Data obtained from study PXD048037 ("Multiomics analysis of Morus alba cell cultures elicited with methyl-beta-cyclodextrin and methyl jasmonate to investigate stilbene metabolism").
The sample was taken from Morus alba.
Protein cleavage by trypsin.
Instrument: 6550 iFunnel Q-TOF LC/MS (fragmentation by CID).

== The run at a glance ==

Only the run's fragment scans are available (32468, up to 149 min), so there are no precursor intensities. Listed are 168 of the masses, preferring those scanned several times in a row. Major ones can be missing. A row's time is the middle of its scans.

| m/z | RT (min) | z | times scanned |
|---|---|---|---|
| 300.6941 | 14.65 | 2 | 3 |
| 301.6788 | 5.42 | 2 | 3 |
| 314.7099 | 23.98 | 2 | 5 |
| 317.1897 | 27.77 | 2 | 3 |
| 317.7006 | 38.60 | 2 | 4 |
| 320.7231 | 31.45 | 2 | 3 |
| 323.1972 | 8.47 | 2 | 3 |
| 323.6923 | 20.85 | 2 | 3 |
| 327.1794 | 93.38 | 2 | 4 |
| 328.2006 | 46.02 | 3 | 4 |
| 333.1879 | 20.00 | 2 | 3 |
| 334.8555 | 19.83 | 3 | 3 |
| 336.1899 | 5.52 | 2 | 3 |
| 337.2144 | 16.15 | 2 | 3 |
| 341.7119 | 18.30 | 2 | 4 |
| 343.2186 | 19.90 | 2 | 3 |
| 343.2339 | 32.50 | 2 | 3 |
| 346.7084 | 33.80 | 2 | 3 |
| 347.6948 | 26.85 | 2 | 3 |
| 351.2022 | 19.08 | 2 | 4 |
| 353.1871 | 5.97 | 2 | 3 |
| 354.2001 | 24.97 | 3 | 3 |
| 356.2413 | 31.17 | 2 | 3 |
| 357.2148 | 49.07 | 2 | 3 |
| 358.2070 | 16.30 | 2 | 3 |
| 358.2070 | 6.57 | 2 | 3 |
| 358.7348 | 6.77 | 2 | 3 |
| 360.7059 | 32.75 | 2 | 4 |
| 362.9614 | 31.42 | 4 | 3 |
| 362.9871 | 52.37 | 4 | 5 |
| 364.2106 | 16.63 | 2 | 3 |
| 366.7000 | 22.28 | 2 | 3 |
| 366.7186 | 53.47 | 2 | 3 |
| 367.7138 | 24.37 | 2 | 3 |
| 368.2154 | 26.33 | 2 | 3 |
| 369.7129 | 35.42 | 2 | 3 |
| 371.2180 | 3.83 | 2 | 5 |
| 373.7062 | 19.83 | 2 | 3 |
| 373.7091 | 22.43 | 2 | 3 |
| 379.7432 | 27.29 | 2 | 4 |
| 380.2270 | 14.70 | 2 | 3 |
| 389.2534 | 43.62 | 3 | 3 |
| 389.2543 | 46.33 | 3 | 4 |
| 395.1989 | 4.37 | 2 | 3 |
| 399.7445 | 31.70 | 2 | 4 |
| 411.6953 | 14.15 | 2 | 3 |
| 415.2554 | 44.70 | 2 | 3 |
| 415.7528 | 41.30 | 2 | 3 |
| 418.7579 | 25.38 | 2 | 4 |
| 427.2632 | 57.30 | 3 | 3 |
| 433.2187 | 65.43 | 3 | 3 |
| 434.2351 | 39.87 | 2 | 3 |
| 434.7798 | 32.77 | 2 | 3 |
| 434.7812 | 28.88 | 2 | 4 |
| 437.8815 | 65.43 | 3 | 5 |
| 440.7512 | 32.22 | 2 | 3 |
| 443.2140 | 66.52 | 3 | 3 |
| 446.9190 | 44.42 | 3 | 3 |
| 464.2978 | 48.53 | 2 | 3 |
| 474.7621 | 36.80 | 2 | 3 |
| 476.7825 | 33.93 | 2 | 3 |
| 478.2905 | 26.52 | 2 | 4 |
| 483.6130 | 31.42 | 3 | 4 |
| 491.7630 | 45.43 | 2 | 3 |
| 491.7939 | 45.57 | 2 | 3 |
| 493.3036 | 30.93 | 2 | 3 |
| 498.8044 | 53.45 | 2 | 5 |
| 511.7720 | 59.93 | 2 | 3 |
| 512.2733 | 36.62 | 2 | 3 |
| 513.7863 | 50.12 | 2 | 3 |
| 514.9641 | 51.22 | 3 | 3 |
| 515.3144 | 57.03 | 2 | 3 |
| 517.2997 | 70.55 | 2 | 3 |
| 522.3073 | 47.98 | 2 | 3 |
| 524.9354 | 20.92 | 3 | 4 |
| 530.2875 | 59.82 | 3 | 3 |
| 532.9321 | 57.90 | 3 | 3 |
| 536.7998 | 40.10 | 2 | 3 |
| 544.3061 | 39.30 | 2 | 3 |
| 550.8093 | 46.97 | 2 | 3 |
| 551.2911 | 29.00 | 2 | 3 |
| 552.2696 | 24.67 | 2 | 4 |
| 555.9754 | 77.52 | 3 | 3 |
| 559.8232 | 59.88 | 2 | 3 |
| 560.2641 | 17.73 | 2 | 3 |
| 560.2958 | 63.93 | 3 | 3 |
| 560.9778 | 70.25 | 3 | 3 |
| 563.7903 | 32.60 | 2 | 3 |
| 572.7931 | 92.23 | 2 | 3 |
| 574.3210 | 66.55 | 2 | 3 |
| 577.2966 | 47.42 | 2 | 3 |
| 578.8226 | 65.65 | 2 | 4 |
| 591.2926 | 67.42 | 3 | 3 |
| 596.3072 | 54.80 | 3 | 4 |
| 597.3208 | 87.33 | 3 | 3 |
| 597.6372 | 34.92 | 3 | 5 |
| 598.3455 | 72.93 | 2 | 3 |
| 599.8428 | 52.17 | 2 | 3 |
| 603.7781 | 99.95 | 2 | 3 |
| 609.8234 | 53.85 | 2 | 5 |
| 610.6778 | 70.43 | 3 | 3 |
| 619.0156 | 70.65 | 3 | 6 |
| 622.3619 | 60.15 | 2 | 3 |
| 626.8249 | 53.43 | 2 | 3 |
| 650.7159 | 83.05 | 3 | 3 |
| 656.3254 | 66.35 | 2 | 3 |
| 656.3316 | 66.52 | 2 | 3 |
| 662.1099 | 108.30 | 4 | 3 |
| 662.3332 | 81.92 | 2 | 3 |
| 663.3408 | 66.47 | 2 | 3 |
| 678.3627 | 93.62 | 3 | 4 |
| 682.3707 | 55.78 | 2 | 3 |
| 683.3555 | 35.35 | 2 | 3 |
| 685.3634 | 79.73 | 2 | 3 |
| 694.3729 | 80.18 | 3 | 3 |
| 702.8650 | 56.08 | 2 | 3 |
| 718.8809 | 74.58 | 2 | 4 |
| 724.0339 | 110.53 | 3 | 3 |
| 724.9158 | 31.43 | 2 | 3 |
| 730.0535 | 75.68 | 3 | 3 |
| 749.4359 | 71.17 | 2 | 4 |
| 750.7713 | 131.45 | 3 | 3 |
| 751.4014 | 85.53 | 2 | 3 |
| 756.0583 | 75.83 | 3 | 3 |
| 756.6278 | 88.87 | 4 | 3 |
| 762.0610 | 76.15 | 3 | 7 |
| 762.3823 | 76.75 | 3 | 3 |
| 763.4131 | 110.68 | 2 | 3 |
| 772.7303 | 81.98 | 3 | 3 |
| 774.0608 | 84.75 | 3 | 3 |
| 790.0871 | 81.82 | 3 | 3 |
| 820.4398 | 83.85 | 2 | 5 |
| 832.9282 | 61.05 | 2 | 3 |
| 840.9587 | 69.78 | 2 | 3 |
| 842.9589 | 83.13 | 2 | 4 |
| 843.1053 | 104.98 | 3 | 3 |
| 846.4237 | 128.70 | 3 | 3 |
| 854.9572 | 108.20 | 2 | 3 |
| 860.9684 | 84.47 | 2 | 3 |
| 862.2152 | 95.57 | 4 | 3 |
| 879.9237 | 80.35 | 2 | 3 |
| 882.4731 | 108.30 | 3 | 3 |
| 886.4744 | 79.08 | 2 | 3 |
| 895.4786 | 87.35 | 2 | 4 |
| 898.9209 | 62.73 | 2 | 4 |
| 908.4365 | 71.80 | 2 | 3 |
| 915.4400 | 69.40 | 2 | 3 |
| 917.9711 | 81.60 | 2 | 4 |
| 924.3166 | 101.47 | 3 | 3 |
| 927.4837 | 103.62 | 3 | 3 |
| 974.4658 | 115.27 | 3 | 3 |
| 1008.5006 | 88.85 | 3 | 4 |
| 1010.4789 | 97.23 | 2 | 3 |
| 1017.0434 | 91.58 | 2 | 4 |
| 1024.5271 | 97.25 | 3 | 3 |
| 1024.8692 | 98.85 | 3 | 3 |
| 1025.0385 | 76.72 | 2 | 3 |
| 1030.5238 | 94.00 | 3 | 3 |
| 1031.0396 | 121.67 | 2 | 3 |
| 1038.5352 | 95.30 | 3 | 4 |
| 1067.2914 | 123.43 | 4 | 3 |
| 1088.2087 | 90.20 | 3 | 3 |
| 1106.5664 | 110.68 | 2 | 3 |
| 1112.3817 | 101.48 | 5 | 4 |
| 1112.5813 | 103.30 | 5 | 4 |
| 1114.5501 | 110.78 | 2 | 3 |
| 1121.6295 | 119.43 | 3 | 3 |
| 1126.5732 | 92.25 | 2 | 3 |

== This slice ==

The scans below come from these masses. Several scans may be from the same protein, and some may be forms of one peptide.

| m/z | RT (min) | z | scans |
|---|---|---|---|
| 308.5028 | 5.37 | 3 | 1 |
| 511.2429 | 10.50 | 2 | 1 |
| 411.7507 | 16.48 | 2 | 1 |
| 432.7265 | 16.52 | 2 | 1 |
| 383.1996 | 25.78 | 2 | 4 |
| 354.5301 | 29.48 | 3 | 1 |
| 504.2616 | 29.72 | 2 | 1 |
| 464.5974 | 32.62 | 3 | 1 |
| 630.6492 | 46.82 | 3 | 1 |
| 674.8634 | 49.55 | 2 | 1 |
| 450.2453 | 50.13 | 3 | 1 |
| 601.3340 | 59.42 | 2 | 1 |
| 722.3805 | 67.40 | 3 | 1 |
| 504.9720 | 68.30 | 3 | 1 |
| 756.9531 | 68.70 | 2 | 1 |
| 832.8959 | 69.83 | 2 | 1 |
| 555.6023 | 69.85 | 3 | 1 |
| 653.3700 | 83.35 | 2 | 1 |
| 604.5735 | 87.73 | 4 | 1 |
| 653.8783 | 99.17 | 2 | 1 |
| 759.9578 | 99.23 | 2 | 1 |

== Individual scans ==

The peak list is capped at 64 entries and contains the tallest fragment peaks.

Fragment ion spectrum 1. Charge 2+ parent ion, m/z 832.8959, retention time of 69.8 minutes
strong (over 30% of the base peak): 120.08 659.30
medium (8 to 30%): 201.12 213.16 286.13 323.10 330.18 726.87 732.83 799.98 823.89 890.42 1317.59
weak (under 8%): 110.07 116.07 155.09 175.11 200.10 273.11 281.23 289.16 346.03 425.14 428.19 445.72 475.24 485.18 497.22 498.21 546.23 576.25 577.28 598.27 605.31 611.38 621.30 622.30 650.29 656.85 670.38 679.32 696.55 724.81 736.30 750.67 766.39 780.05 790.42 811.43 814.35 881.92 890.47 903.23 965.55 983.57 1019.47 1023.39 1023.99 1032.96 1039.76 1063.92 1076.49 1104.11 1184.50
Top hit: LSFPGSGEGPGGFWNR
Chance of being right: 90%
Source protein: Thioredoxin reductase 2 (L484_007054, W9RKP0, Morus notabilis)
Ion assignments:
ion	m/z
imm(F)	120.08
b2	201.12
y2	289.16
b3-18	330.18
y8(2+)	445.72
y3	475.24
y13-18(2+)	650.29
y13(2+)	659.30
y14(2+)	732.83
precursor-18(2+)	823.89
y8	890.42
y9	1019.47
y10	1076.49
y13	1317.59

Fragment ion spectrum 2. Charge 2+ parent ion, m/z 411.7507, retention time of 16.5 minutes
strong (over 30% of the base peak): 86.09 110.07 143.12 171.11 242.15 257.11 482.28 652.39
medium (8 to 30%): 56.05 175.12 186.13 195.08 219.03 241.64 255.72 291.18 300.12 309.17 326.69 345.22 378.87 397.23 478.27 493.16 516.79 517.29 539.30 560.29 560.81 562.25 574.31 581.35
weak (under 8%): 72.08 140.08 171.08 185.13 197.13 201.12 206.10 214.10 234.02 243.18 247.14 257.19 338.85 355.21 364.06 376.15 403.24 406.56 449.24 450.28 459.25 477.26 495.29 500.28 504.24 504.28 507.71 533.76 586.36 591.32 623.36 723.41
Top hit: LVQHAVR
Chance of being right: 60%
Ion assignments:
ion	m/z
imm(V)	72.08
imm(L/I)	86.09
imm(H)	110.07
y1	175.12
y4(2+)	241.64
y3	345.22
y6(2+)	355.21
precursor-17(2+)	403.24
a4	450.28
b4	478.27
y4	482.28

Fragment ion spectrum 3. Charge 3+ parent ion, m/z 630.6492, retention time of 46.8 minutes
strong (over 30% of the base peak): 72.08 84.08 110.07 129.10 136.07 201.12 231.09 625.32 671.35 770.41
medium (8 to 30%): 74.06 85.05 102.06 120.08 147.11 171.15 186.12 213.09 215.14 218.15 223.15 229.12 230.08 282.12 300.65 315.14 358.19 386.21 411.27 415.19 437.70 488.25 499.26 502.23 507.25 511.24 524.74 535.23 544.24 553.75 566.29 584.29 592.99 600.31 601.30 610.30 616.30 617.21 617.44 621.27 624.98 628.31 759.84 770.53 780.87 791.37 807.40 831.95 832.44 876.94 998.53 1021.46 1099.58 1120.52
Top hit: HIETFYTEVVATHGSAK
Chance of being right: 99%
Source protein: Pectin acetylesterase (L484_021346, W9SIN9, Morus notabilis)
Ion assignments:
ion	m/z
imm(V)	72.08
y1(2+)	74.06
imm(K-17)	84.08
imm(E)	102.06
imm(H)	110.07
imm(Y)	136.07
y2-17	201.12
y2	218.15
a2	223.15
internal ET	231.09
internal HGS	282.12
y6(2+)	300.65
b7-18(2+)	437.70
y5	499.26
b8-18(2+)	502.23
b8(2+)	511.24
y6	600.31
b10-18(2+)	601.30
b10(2+)	610.30
precursor-17(3+)	624.98
precursor-17(3+) 13C	625.32
b5	628.31
y7	671.35
y8	770.41
b6	791.37
y16(2+)	876.94
y10	998.53
b8	1021.46
y11	1099.58
b9	1120.52

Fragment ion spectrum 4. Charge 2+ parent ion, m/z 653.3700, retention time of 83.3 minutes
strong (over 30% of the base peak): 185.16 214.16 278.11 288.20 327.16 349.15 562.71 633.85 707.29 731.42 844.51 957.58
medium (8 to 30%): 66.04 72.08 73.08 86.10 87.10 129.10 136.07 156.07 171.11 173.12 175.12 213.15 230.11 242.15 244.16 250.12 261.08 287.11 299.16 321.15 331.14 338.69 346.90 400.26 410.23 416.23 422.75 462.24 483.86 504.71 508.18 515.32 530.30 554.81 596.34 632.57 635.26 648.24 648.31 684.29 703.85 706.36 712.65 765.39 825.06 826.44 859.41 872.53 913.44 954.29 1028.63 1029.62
Top hit: YNAILCIGAVIR
Chance of being right: 99%
Source protein: 6,7-dimethyl-8-ribityllumazine synthase, chloroplastic (L484_013818, W9SAX0, Morus notabilis)
Ion assignments:
ion	m/z
imm(V)	72.08
imm(L/I)	86.10
imm(Y)	136.07
y1	175.12
internal IGA	242.15
a2	250.12
b2-17	261.08
b2	278.11
y2	288.20
a3	321.15
b3-18	331.14
b3	349.15
y8(2+)	422.75
b4	462.24
y5	515.32
y7	731.42
y8	844.51
y9	957.58
y10	1028.63

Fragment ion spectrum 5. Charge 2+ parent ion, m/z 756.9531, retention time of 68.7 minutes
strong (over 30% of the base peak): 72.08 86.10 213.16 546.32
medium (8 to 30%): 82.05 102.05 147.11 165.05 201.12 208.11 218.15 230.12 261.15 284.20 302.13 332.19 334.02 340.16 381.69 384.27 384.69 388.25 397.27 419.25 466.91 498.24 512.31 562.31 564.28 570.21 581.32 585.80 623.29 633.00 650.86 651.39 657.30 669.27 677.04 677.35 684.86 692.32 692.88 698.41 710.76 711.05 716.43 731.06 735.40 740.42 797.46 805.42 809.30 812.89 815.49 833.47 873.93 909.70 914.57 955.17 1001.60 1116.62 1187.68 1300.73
Top hit: LVLADSVVVATGAVAK
Chance of being right: 99%
Source protein: Thioredoxin reductase 2 (L484_007054, W9RKP0, Morus notabilis)
Ion assignments:
ion	m/z
imm(V)	72.08
imm(L/I)	86.10
y1	147.11
b2	213.16
y2	218.15
internal VLA	284.20
internal DSV	302.13
y4	388.25
b5	512.31
y6	546.32
b6-18	581.32
b7	698.41
y8	716.43
y9	815.49
y10	914.57
y11	1001.60
y12	1116.62
y14	1300.73

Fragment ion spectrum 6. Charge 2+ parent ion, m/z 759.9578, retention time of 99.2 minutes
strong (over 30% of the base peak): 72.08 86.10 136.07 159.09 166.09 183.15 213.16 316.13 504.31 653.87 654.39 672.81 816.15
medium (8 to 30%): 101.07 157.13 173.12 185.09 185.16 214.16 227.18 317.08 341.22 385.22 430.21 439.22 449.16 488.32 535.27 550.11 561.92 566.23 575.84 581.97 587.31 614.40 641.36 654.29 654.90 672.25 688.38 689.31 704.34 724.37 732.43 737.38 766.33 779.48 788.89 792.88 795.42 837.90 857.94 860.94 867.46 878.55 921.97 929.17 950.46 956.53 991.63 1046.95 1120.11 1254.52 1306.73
Top hit: LVWELVFKPLFK
Chance of being right: 90%
Source protein: glutathione transferase (L484_009076, W9QLQ7, Morus notabilis)
Ion assignments:
ion	m/z
imm(V)	72.08
imm(L/I)	86.10
imm(W)	159.09
a2	185.16
b2	213.16
internal LVFK	488.32
y4	504.31
b5	641.36
y10(2+)	653.87
y6	779.48
y7	878.55
y8	991.63
y10	1306.73

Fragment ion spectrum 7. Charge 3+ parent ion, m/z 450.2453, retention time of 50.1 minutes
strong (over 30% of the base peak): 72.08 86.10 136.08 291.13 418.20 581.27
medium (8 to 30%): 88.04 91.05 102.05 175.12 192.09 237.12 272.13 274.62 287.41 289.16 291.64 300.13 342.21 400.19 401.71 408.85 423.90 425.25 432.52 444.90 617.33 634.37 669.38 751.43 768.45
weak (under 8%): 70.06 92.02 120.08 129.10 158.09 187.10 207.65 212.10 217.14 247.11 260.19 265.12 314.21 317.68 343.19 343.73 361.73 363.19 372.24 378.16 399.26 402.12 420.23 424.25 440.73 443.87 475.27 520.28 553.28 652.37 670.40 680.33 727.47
Top hit: LGK(carb)VLDVYENR
Chance of being right: 65%
Alternative assignments: (carb)-LGKVLDVYENR (25%)
Positional isomers that this scan does not fully resolve.
Source protein: glutathione transferase (L484_009076, W9QLQ7, Morus notabilis)
Ion assignments for the first candidate:
ion	m/z
imm(V)	72.08
imm(L/I)	86.10
imm(E)	102.05
imm(Y)	136.08
y1-17	158.09
y1	175.12
y2-17	272.13
y2	289.16
y4(2+)	291.13
b3	342.21
internal DVY	378.16
y3-18	400.19
y3	418.20
b4-17	424.25
y4	581.27
b6-17	652.37
b6	669.38
y5	680.33
b7-17	751.43
b7	768.45

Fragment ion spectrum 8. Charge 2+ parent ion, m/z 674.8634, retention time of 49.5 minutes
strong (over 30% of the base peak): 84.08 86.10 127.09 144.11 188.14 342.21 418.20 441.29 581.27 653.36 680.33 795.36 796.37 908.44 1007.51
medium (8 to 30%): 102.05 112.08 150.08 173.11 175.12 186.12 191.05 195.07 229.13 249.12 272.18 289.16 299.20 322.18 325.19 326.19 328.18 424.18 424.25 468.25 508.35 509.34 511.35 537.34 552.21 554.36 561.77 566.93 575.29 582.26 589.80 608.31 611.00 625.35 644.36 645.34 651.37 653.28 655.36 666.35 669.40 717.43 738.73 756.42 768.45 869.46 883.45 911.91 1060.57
Top hit: LGK(carb)VLDVYENR
Chance of being right: 55%
Alternative assignments: (carb)-LGKVLDVYENR (35%)
Positional isomers that this scan does not fully resolve.
Source protein: glutathione transferase (L484_009076, W9QLQ7, Morus notabilis)
Ion assignments for the first candidate:
ion	m/z
imm(L/I)	86.10
y1	175.12
internal GK(carb)	229.13
y2	289.16
b3-17	325.19
b6-18(2+)	326.19
b3	342.21
y3	418.20
b4-17	424.25
b5-17	537.34
b5	554.36
y4	581.27
y9(2+)	589.80
b6-18	651.37
precursor-17(2+)	666.35
b6	669.40
y5	680.33
b7	768.45
y6	795.36
y7	908.44
y8	1007.51
b9	1060.57

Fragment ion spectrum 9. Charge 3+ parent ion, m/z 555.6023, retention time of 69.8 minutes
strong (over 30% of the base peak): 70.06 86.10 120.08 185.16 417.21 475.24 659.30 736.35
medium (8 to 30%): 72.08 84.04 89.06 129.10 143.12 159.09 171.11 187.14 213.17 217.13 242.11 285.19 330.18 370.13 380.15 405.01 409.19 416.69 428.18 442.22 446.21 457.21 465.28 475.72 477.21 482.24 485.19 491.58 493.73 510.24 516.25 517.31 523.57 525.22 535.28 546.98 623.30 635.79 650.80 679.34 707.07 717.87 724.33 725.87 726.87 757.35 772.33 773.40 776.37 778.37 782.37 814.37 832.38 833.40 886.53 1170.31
Top hit: LSFPGSGEGPGGFWNR
Chance of being right: 90%
Source protein: Thioredoxin reductase 2 (L484_007054, W9RKP0, Morus notabilis)
Ion assignments:
ion	m/z
imm(P)	70.06
imm(E-18)	84.04
imm(L/I)	86.10
imm(F)	120.08
imm(W)	159.09
internal PGS	242.11
b3-18	330.18
y7(2+)	417.21
internal PGSGE	428.18
y3	475.24
y9(2+)	510.24
y13(2+)	659.30
y5	679.34
y14-17(2+)	724.33
y6	736.35
b8-18	757.35
b9-18	814.37
b9	832.38
y7	833.40

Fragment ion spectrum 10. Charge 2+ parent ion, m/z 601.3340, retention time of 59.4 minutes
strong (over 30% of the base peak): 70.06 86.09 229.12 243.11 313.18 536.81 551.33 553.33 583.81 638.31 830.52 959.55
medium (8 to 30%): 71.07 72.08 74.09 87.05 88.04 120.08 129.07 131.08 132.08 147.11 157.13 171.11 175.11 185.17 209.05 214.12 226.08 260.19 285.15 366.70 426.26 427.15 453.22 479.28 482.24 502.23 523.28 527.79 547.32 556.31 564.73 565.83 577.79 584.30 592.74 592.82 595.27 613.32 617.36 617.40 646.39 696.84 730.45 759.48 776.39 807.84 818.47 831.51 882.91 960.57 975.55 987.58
Top hit: AGPSASLSELIR isolated at M+1
Chance of being right: 35%
Source protein: Mediator-associated protein 1 (L484_014842, W9QER5, Morus notabilis), if the peptide is right
Ion assignments:
ion	m/z
imm(P)	70.06
imm(L/I)	86.09
b2	129.07
b6-18	453.22
y10-18(2+)	527.79
y10(2+)	536.81
y11-18(2+)	556.31
b7	584.30
y5	617.36
y6	730.45
y9	975.55

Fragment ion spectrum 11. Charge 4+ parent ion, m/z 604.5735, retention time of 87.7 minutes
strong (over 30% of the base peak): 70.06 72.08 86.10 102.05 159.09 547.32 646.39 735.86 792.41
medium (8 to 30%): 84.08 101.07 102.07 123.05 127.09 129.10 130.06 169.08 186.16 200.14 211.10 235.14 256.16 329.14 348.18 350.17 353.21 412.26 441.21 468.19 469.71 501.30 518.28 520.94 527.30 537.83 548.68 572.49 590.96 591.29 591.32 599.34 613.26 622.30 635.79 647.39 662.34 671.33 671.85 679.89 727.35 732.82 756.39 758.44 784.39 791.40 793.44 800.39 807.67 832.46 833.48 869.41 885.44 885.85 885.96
Top hit: KAALYVWLEVEAHQFEPVASK
Chance of being right: 90%
Source protein: glutathione transferase (L484_009076, W9QLQ7, Morus notabilis)
Ion assignments:
ion	m/z
imm(P)	70.06
imm(V)	72.08
imm(K-17)	84.08
imm(L/I)	86.10
imm(Q)	101.07
imm(E)	102.05
b3-18(2+)	127.09
y1-18	129.10
imm(W)	159.09
b2	200.14
y9(3+)	348.18
y5	501.30
b5	547.32
b6	646.39
y12-18(2+)	662.34
y12(2+)	671.33
y13-17(2+)	727.35
y13(2+)	735.86
y14(2+)	792.41
b7	832.46
y15(2+)	885.44

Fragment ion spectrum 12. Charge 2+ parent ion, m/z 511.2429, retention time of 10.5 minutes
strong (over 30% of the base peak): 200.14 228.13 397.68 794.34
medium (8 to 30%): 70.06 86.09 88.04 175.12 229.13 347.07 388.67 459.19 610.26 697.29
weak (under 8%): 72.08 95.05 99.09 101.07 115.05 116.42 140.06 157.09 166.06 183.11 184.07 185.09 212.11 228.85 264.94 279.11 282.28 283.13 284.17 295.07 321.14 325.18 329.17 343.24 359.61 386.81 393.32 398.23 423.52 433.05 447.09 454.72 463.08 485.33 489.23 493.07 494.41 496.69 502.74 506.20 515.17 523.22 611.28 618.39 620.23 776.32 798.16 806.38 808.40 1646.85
Top hit: NLPSSC(cam)TSR
Chance of being right: 98%
Source protein: Pectin acetylesterase (L484_021346, W9SIN9, Morus notabilis)
Ion assignments:
ion	m/z
imm(P)	70.06
imm(L/I)	86.09
y1	175.12
internal PS	185.09
a2	200.14
b2	228.13
b3	325.18
y7-18(2+)	388.67
y7(2+)	397.68
y4-17	506.20
y4	523.22
y5	610.26
internal PSSC(cam)TS	620.23
y6	697.29
y7	794.34

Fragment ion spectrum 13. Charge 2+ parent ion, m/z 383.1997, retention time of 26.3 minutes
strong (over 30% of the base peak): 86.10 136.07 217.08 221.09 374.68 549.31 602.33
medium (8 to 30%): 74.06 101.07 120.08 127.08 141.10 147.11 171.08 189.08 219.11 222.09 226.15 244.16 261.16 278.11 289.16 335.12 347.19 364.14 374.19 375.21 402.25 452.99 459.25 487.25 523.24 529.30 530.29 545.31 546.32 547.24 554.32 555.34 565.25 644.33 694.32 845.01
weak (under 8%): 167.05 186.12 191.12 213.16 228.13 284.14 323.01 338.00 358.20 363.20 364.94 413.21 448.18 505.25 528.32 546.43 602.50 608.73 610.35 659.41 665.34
Top hit: YGGIMPK
Chance of being right: 90%
Source protein: Negatively light-regulated protein (L484_010346, W9RND1, Morus notabilis)
Ion assignments:
ion	m/z
imm(L/I)	86.10
imm(Y)	136.07
y1	147.11
b2	221.09
y2-18	226.15
internal GGI	228.13
y2	244.16
b3	278.11
precursor-17(2+)	374.68
y3	375.21
y5	545.31
y6	602.33

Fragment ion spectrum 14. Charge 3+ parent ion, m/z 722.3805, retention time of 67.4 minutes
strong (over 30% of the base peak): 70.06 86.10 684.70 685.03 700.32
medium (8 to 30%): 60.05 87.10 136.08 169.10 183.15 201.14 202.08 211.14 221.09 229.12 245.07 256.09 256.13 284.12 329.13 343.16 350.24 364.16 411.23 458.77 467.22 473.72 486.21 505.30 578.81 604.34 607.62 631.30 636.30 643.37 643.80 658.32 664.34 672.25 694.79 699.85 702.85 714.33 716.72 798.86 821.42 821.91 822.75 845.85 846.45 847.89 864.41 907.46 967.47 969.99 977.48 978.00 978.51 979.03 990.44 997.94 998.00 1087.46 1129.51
Top hit: IPAEITAALEPIKDNDEAVR
Chance of being right: 85%
Source protein: Methylenetetrahydrofolate reductase (L484_024666, W9R4J3, Morus notabilis)
Ion assignments:
ion	m/z
imm(P)	70.06
imm(L/I)	86.10
a2	183.15
b2	211.14
y4-17(2+)	229.12
y6-18(2+)	343.16
b4	411.23
y12(2+)	699.85
precursor-17(3+)	716.72
y15(2+)	821.42
b16(2+)	846.45
y18(2+)	978.00

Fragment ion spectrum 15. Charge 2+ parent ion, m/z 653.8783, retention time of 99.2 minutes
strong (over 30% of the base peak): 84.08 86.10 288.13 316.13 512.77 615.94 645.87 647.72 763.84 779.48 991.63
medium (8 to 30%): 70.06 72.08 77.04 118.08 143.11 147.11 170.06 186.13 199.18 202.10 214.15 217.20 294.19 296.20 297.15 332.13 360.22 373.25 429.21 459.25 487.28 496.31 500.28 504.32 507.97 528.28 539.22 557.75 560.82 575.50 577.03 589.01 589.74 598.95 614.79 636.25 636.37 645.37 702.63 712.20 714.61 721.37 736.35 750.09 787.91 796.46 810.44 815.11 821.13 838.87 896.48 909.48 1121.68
Against scan 6, this peptide measures about 212.16 Da lighter. Recurring here: that scan's y4, y6 and y8. Moved by the same mass: scan 6's b5 to 429.21 (b3 here).
Top hit: WELVFKPLFK
Chance of being right: 95%
Source protein: glutathione transferase (L484_009076, W9QLQ7, Morus notabilis)
Ion assignments:
ion	m/z
imm(P)	70.06
imm(V)	72.08
imm(K-17)	84.08
imm(L/I)	86.10
y1	147.11
a2	288.13
y2	294.19
b2	316.13
b3	429.21
y8(2+)	496.31
a4	500.28
y4	504.32
b4	528.28
precursor-17(2+)	645.37
y6	779.48
y8	991.63

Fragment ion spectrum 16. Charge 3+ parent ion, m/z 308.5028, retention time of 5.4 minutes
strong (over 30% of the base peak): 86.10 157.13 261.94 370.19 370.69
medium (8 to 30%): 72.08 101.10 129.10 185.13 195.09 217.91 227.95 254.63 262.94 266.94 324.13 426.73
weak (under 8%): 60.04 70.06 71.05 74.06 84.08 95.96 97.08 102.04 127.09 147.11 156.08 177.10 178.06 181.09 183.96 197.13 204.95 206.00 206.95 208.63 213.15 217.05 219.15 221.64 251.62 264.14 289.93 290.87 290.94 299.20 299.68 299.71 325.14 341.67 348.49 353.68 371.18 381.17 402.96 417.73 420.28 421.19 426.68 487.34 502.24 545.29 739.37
Top hit: AIGHEPATK
Chance of being right: 85%
Source protein: Thioredoxin reductase 2 (L484_007054, W9RKP0, Morus notabilis)
Ion assignments:
ion	m/z
imm(P)	70.06
y1(2+)	74.06
imm(L/I)	86.10
y1	147.11
a2	157.13
b2	185.13
internal GH	195.09
y4(2+)	208.63
b5(2+)	254.63
y5-18(2+)	264.14
internal GHE	324.13
y6(2+)	341.67
y7(2+)	370.19
y8-18(2+)	417.73
y8(2+)	426.73
y5	545.29
y7	739.37

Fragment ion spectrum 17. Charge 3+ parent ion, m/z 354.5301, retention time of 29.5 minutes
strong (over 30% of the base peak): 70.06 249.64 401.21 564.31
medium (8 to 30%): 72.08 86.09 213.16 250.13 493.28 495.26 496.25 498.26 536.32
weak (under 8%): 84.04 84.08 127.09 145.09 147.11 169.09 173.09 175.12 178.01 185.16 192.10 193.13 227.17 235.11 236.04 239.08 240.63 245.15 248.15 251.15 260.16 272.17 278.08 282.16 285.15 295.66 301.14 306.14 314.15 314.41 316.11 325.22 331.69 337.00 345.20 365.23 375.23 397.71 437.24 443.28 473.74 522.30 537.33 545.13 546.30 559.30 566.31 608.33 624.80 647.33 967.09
Top hit: LHLEAPPER
Chance of being right: 99%
Source protein: Small ribosomal subunit protein uS5 (L484_005567, W9QVZ3, Morus notabilis)
Ion assignments:
ion	m/z
imm(P)	70.06
imm(L/I)	86.09
y1	175.12
y4-18(2+)	240.63
y4(2+)	249.64
b2	251.15
y3	401.21
b4	493.28
y4	498.26
a5	536.32
b5-18	546.30
b5	564.31

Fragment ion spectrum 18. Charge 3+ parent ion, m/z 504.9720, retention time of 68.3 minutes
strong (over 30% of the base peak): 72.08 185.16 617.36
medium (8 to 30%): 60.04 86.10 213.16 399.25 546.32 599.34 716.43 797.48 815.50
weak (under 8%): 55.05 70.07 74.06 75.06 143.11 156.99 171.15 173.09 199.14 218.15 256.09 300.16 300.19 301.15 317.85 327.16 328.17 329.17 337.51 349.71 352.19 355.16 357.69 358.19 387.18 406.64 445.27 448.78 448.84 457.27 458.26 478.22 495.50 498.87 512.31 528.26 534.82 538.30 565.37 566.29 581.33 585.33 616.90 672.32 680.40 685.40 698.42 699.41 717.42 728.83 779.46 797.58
Same neutral mass as scan 5, at another charge and at about the same time. Shared peaks include scan 5's b2, b5, b7, y2, y6, y8 and y9.
Top hit: LVLADSVVVATGAVAK
Chance of being right: 99%
Source protein: Thioredoxin reductase 2 (L484_007054, W9RKP0, Morus notabilis)
Ion assignments:
ion	m/z
imm(S)	60.04
imm(V)	72.08
imm(L/I)	86.10
internal AT	173.09
a2	185.16
internal VV	199.14
b2	213.16
y2	218.15
y7-18(2+)	300.19
internal ATGA	301.15
y8-18(2+)	349.71
internal LADS	387.18
y9-18(2+)	399.25
y5	445.27
y10-18(2+)	448.78
b5	512.31
y6	546.32
b6-18	581.33
y13-18(2+)	585.33
b6	599.34
y7	617.36
b7-18	680.40
b7	698.42
y8-17	699.41
y8	716.43
b8-18	779.46
b8	797.48
y9	815.50

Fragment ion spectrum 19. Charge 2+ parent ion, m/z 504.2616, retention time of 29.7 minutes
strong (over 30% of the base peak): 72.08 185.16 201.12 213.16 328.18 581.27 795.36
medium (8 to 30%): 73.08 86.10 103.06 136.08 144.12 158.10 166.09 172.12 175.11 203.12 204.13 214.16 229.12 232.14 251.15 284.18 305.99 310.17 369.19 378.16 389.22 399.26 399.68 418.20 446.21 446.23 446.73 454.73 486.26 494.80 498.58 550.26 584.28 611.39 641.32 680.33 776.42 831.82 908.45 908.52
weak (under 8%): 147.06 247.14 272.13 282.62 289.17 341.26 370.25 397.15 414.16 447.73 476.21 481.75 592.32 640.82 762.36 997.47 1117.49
Top hit: VLDVYENR
Chance of being right: 99%
Source protein: glutathione transferase (L484_009076, W9QLQ7, Morus notabilis)
Ion assignments:
ion	m/z
imm(V)	72.08
imm(V) 13C	73.08
imm(L/I)	86.10
imm(Y)	136.08
a2	185.16
internal LD-28	201.12
b2	213.16
internal LD	229.12
y4-17(2+)	282.62
b3	328.18
internal DVY	378.16
y3	418.20
y7-17(2+)	446.21
y7(2+)	454.73
y4	581.27
y5	680.33
y6	795.36
y7	908.45

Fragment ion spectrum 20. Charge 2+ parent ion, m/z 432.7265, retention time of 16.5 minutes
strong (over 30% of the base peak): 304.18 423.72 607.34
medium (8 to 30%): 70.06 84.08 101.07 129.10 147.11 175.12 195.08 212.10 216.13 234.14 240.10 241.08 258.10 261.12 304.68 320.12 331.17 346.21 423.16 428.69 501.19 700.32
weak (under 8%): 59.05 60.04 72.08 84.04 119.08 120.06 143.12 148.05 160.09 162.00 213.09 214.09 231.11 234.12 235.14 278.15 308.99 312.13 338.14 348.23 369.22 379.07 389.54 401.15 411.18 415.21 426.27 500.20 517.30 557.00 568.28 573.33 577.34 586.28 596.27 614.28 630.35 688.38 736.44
Top hit: QEPYISK
Chance of being right: 60%
Source protein: glutathione transferase (L484_009076, W9QLQ7, Morus notabilis), if the peptide is right
Ion assignments:
ion	m/z
imm(P)	70.06
imm(E-18)	84.04
imm(K-17)	84.08
a1	101.07
y1	147.11
y2-18	216.13
y2	234.14
b2-18	240.10
b2-17	241.08
b2	258.10
internal PY	261.12
y5(2+)	304.18
b3-17	338.14
precursor-18(2+)	423.72
b4-17	501.19
y5	607.34
b5-17	614.28
b6-18	700.32

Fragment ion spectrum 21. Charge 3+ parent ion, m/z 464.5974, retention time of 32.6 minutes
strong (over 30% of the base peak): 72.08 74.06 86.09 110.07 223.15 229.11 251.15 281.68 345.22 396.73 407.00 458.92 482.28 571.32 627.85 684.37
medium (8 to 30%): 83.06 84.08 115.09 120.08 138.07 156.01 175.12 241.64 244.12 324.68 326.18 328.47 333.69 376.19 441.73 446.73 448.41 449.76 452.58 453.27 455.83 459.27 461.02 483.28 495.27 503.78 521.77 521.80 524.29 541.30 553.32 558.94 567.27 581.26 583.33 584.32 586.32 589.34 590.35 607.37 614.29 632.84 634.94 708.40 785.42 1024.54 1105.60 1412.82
Top hit: HLVGSLTTTHGLR
Chance of being right: 99%
Source protein: 6,7-dimethyl-8-ribityllumazine synthase, chloroplastic (L484_013818, W9SAX0, Morus notabilis)
Ion assignments:
ion	m/z
imm(V)	72.08
imm(T)	74.06
imm(L/I)	86.09
imm(H)	110.07
a2	223.15
b2	251.15
y6-18(2+)	333.69
y3	345.22
y8(2+)	449.76
precursor-17(3+)	458.92
y4	482.28
b10(2+)	524.29
y11(2+)	571.32
y5	583.33
b6-18	589.34
y12(2+)	627.85
y6	684.37
b7	708.40
y7	785.42
y10-18	1024.54

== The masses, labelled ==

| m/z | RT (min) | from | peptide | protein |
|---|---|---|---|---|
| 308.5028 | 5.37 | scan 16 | AIGHEPATK | Thioredoxin reductase 2 (W9RKP0) |
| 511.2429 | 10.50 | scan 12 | NLPSSC(cam)TSR | Pectin acetylesterase (W9SIN9) |
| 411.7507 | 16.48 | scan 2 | LVQHAVR (uncertain) | - |
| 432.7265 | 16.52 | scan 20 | QEPYISK (uncertain) | glutathione transferase (W9QLQ7), if the peptide is right |
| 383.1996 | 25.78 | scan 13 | YGGIMPK | Negatively light-regulated protein (W9RND1) |
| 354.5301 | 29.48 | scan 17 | LHLEAPPER | Small ribosomal subunit protein uS5 (W9QVZ3) |
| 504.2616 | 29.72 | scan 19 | VLDVYENR | glutathione transferase (W9QLQ7) |
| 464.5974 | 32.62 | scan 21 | HLVGSLTTTHGLR | 6,7-dimethyl-8-ribityllumazine synthase, chloroplastic (W9SAX0) |
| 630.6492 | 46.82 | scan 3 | HIETFYTEVVATHGSAK | Pectin acetylesterase (W9SIN9) |
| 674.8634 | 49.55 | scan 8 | LGK(carb)VLDVYENR (site uncertain) | glutathione transferase (W9QLQ7) |
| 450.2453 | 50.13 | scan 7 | LGK(carb)VLDVYENR (site uncertain) | glutathione transferase (W9QLQ7) |
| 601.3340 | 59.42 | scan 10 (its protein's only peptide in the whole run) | AGPSASLSELIR isolated at M+1 (only a guess) | Mediator-associated protein 1 (W9QER5), if the peptide is right (rests on one peptide) |
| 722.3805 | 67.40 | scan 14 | IPAEITAALEPIKDNDEAVR | Methylenetetrahydrofolate reductase (W9R4J3) |
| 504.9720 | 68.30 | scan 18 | LVLADSVVVATGAVAK | Thioredoxin reductase 2 (W9RKP0) |
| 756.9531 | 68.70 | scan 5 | LVLADSVVVATGAVAK | Thioredoxin reductase 2 (W9RKP0) |
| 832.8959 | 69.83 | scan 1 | LSFPGSGEGPGGFWNR | Thioredoxin reductase 2 (W9RKP0) |
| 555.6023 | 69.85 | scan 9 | LSFPGSGEGPGGFWNR | Thioredoxin reductase 2 (W9RKP0) |
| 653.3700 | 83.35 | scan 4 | YNAILCIGAVIR | 6,7-dimethyl-8-ribityllumazine synthase, chloroplastic (W9SAX0) |
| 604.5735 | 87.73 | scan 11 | KAALYVWLEVEAHQFEPVASK | glutathione transferase (W9QLQ7) |
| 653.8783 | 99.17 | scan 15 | WELVFKPLFK | glutathione transferase (W9QLQ7) |
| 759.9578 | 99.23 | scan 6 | LVWELVFKPLFK | glutathione transferase (W9QLQ7) |

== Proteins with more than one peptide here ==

- Scans 1, 5, 9, 16 and 18: 3 peptides of Thioredoxin reductase 2 (L484_007054, W9RKP0, Morus notabilis). These scans cover residues 159-174, 176-191 and 293-301 of its 372 residues.
- Scans 3 and 12: 2 peptides of Pectin acetylesterase (L484_021346, W9SIN9, Morus notabilis). These scans cover residues 205-230 of its 386 residues.
- Scans 4 and 21: 2 peptides of 6,7-dimethyl-8-ribityllumazine synthase, chloroplastic (L484_013818, W9SAX0, Morus notabilis). These scans cover residues 488-500 and 558-569 of its 641 residues.
- Scans 6, 7, 8, 11, 15 and 19: 5 peptides of glutathione transferase (L484_009076, W9QLQ7, Morus notabilis). These scans cover residues 138-170 and 185-195 of its 257 residues. Scan 20 may belong here too.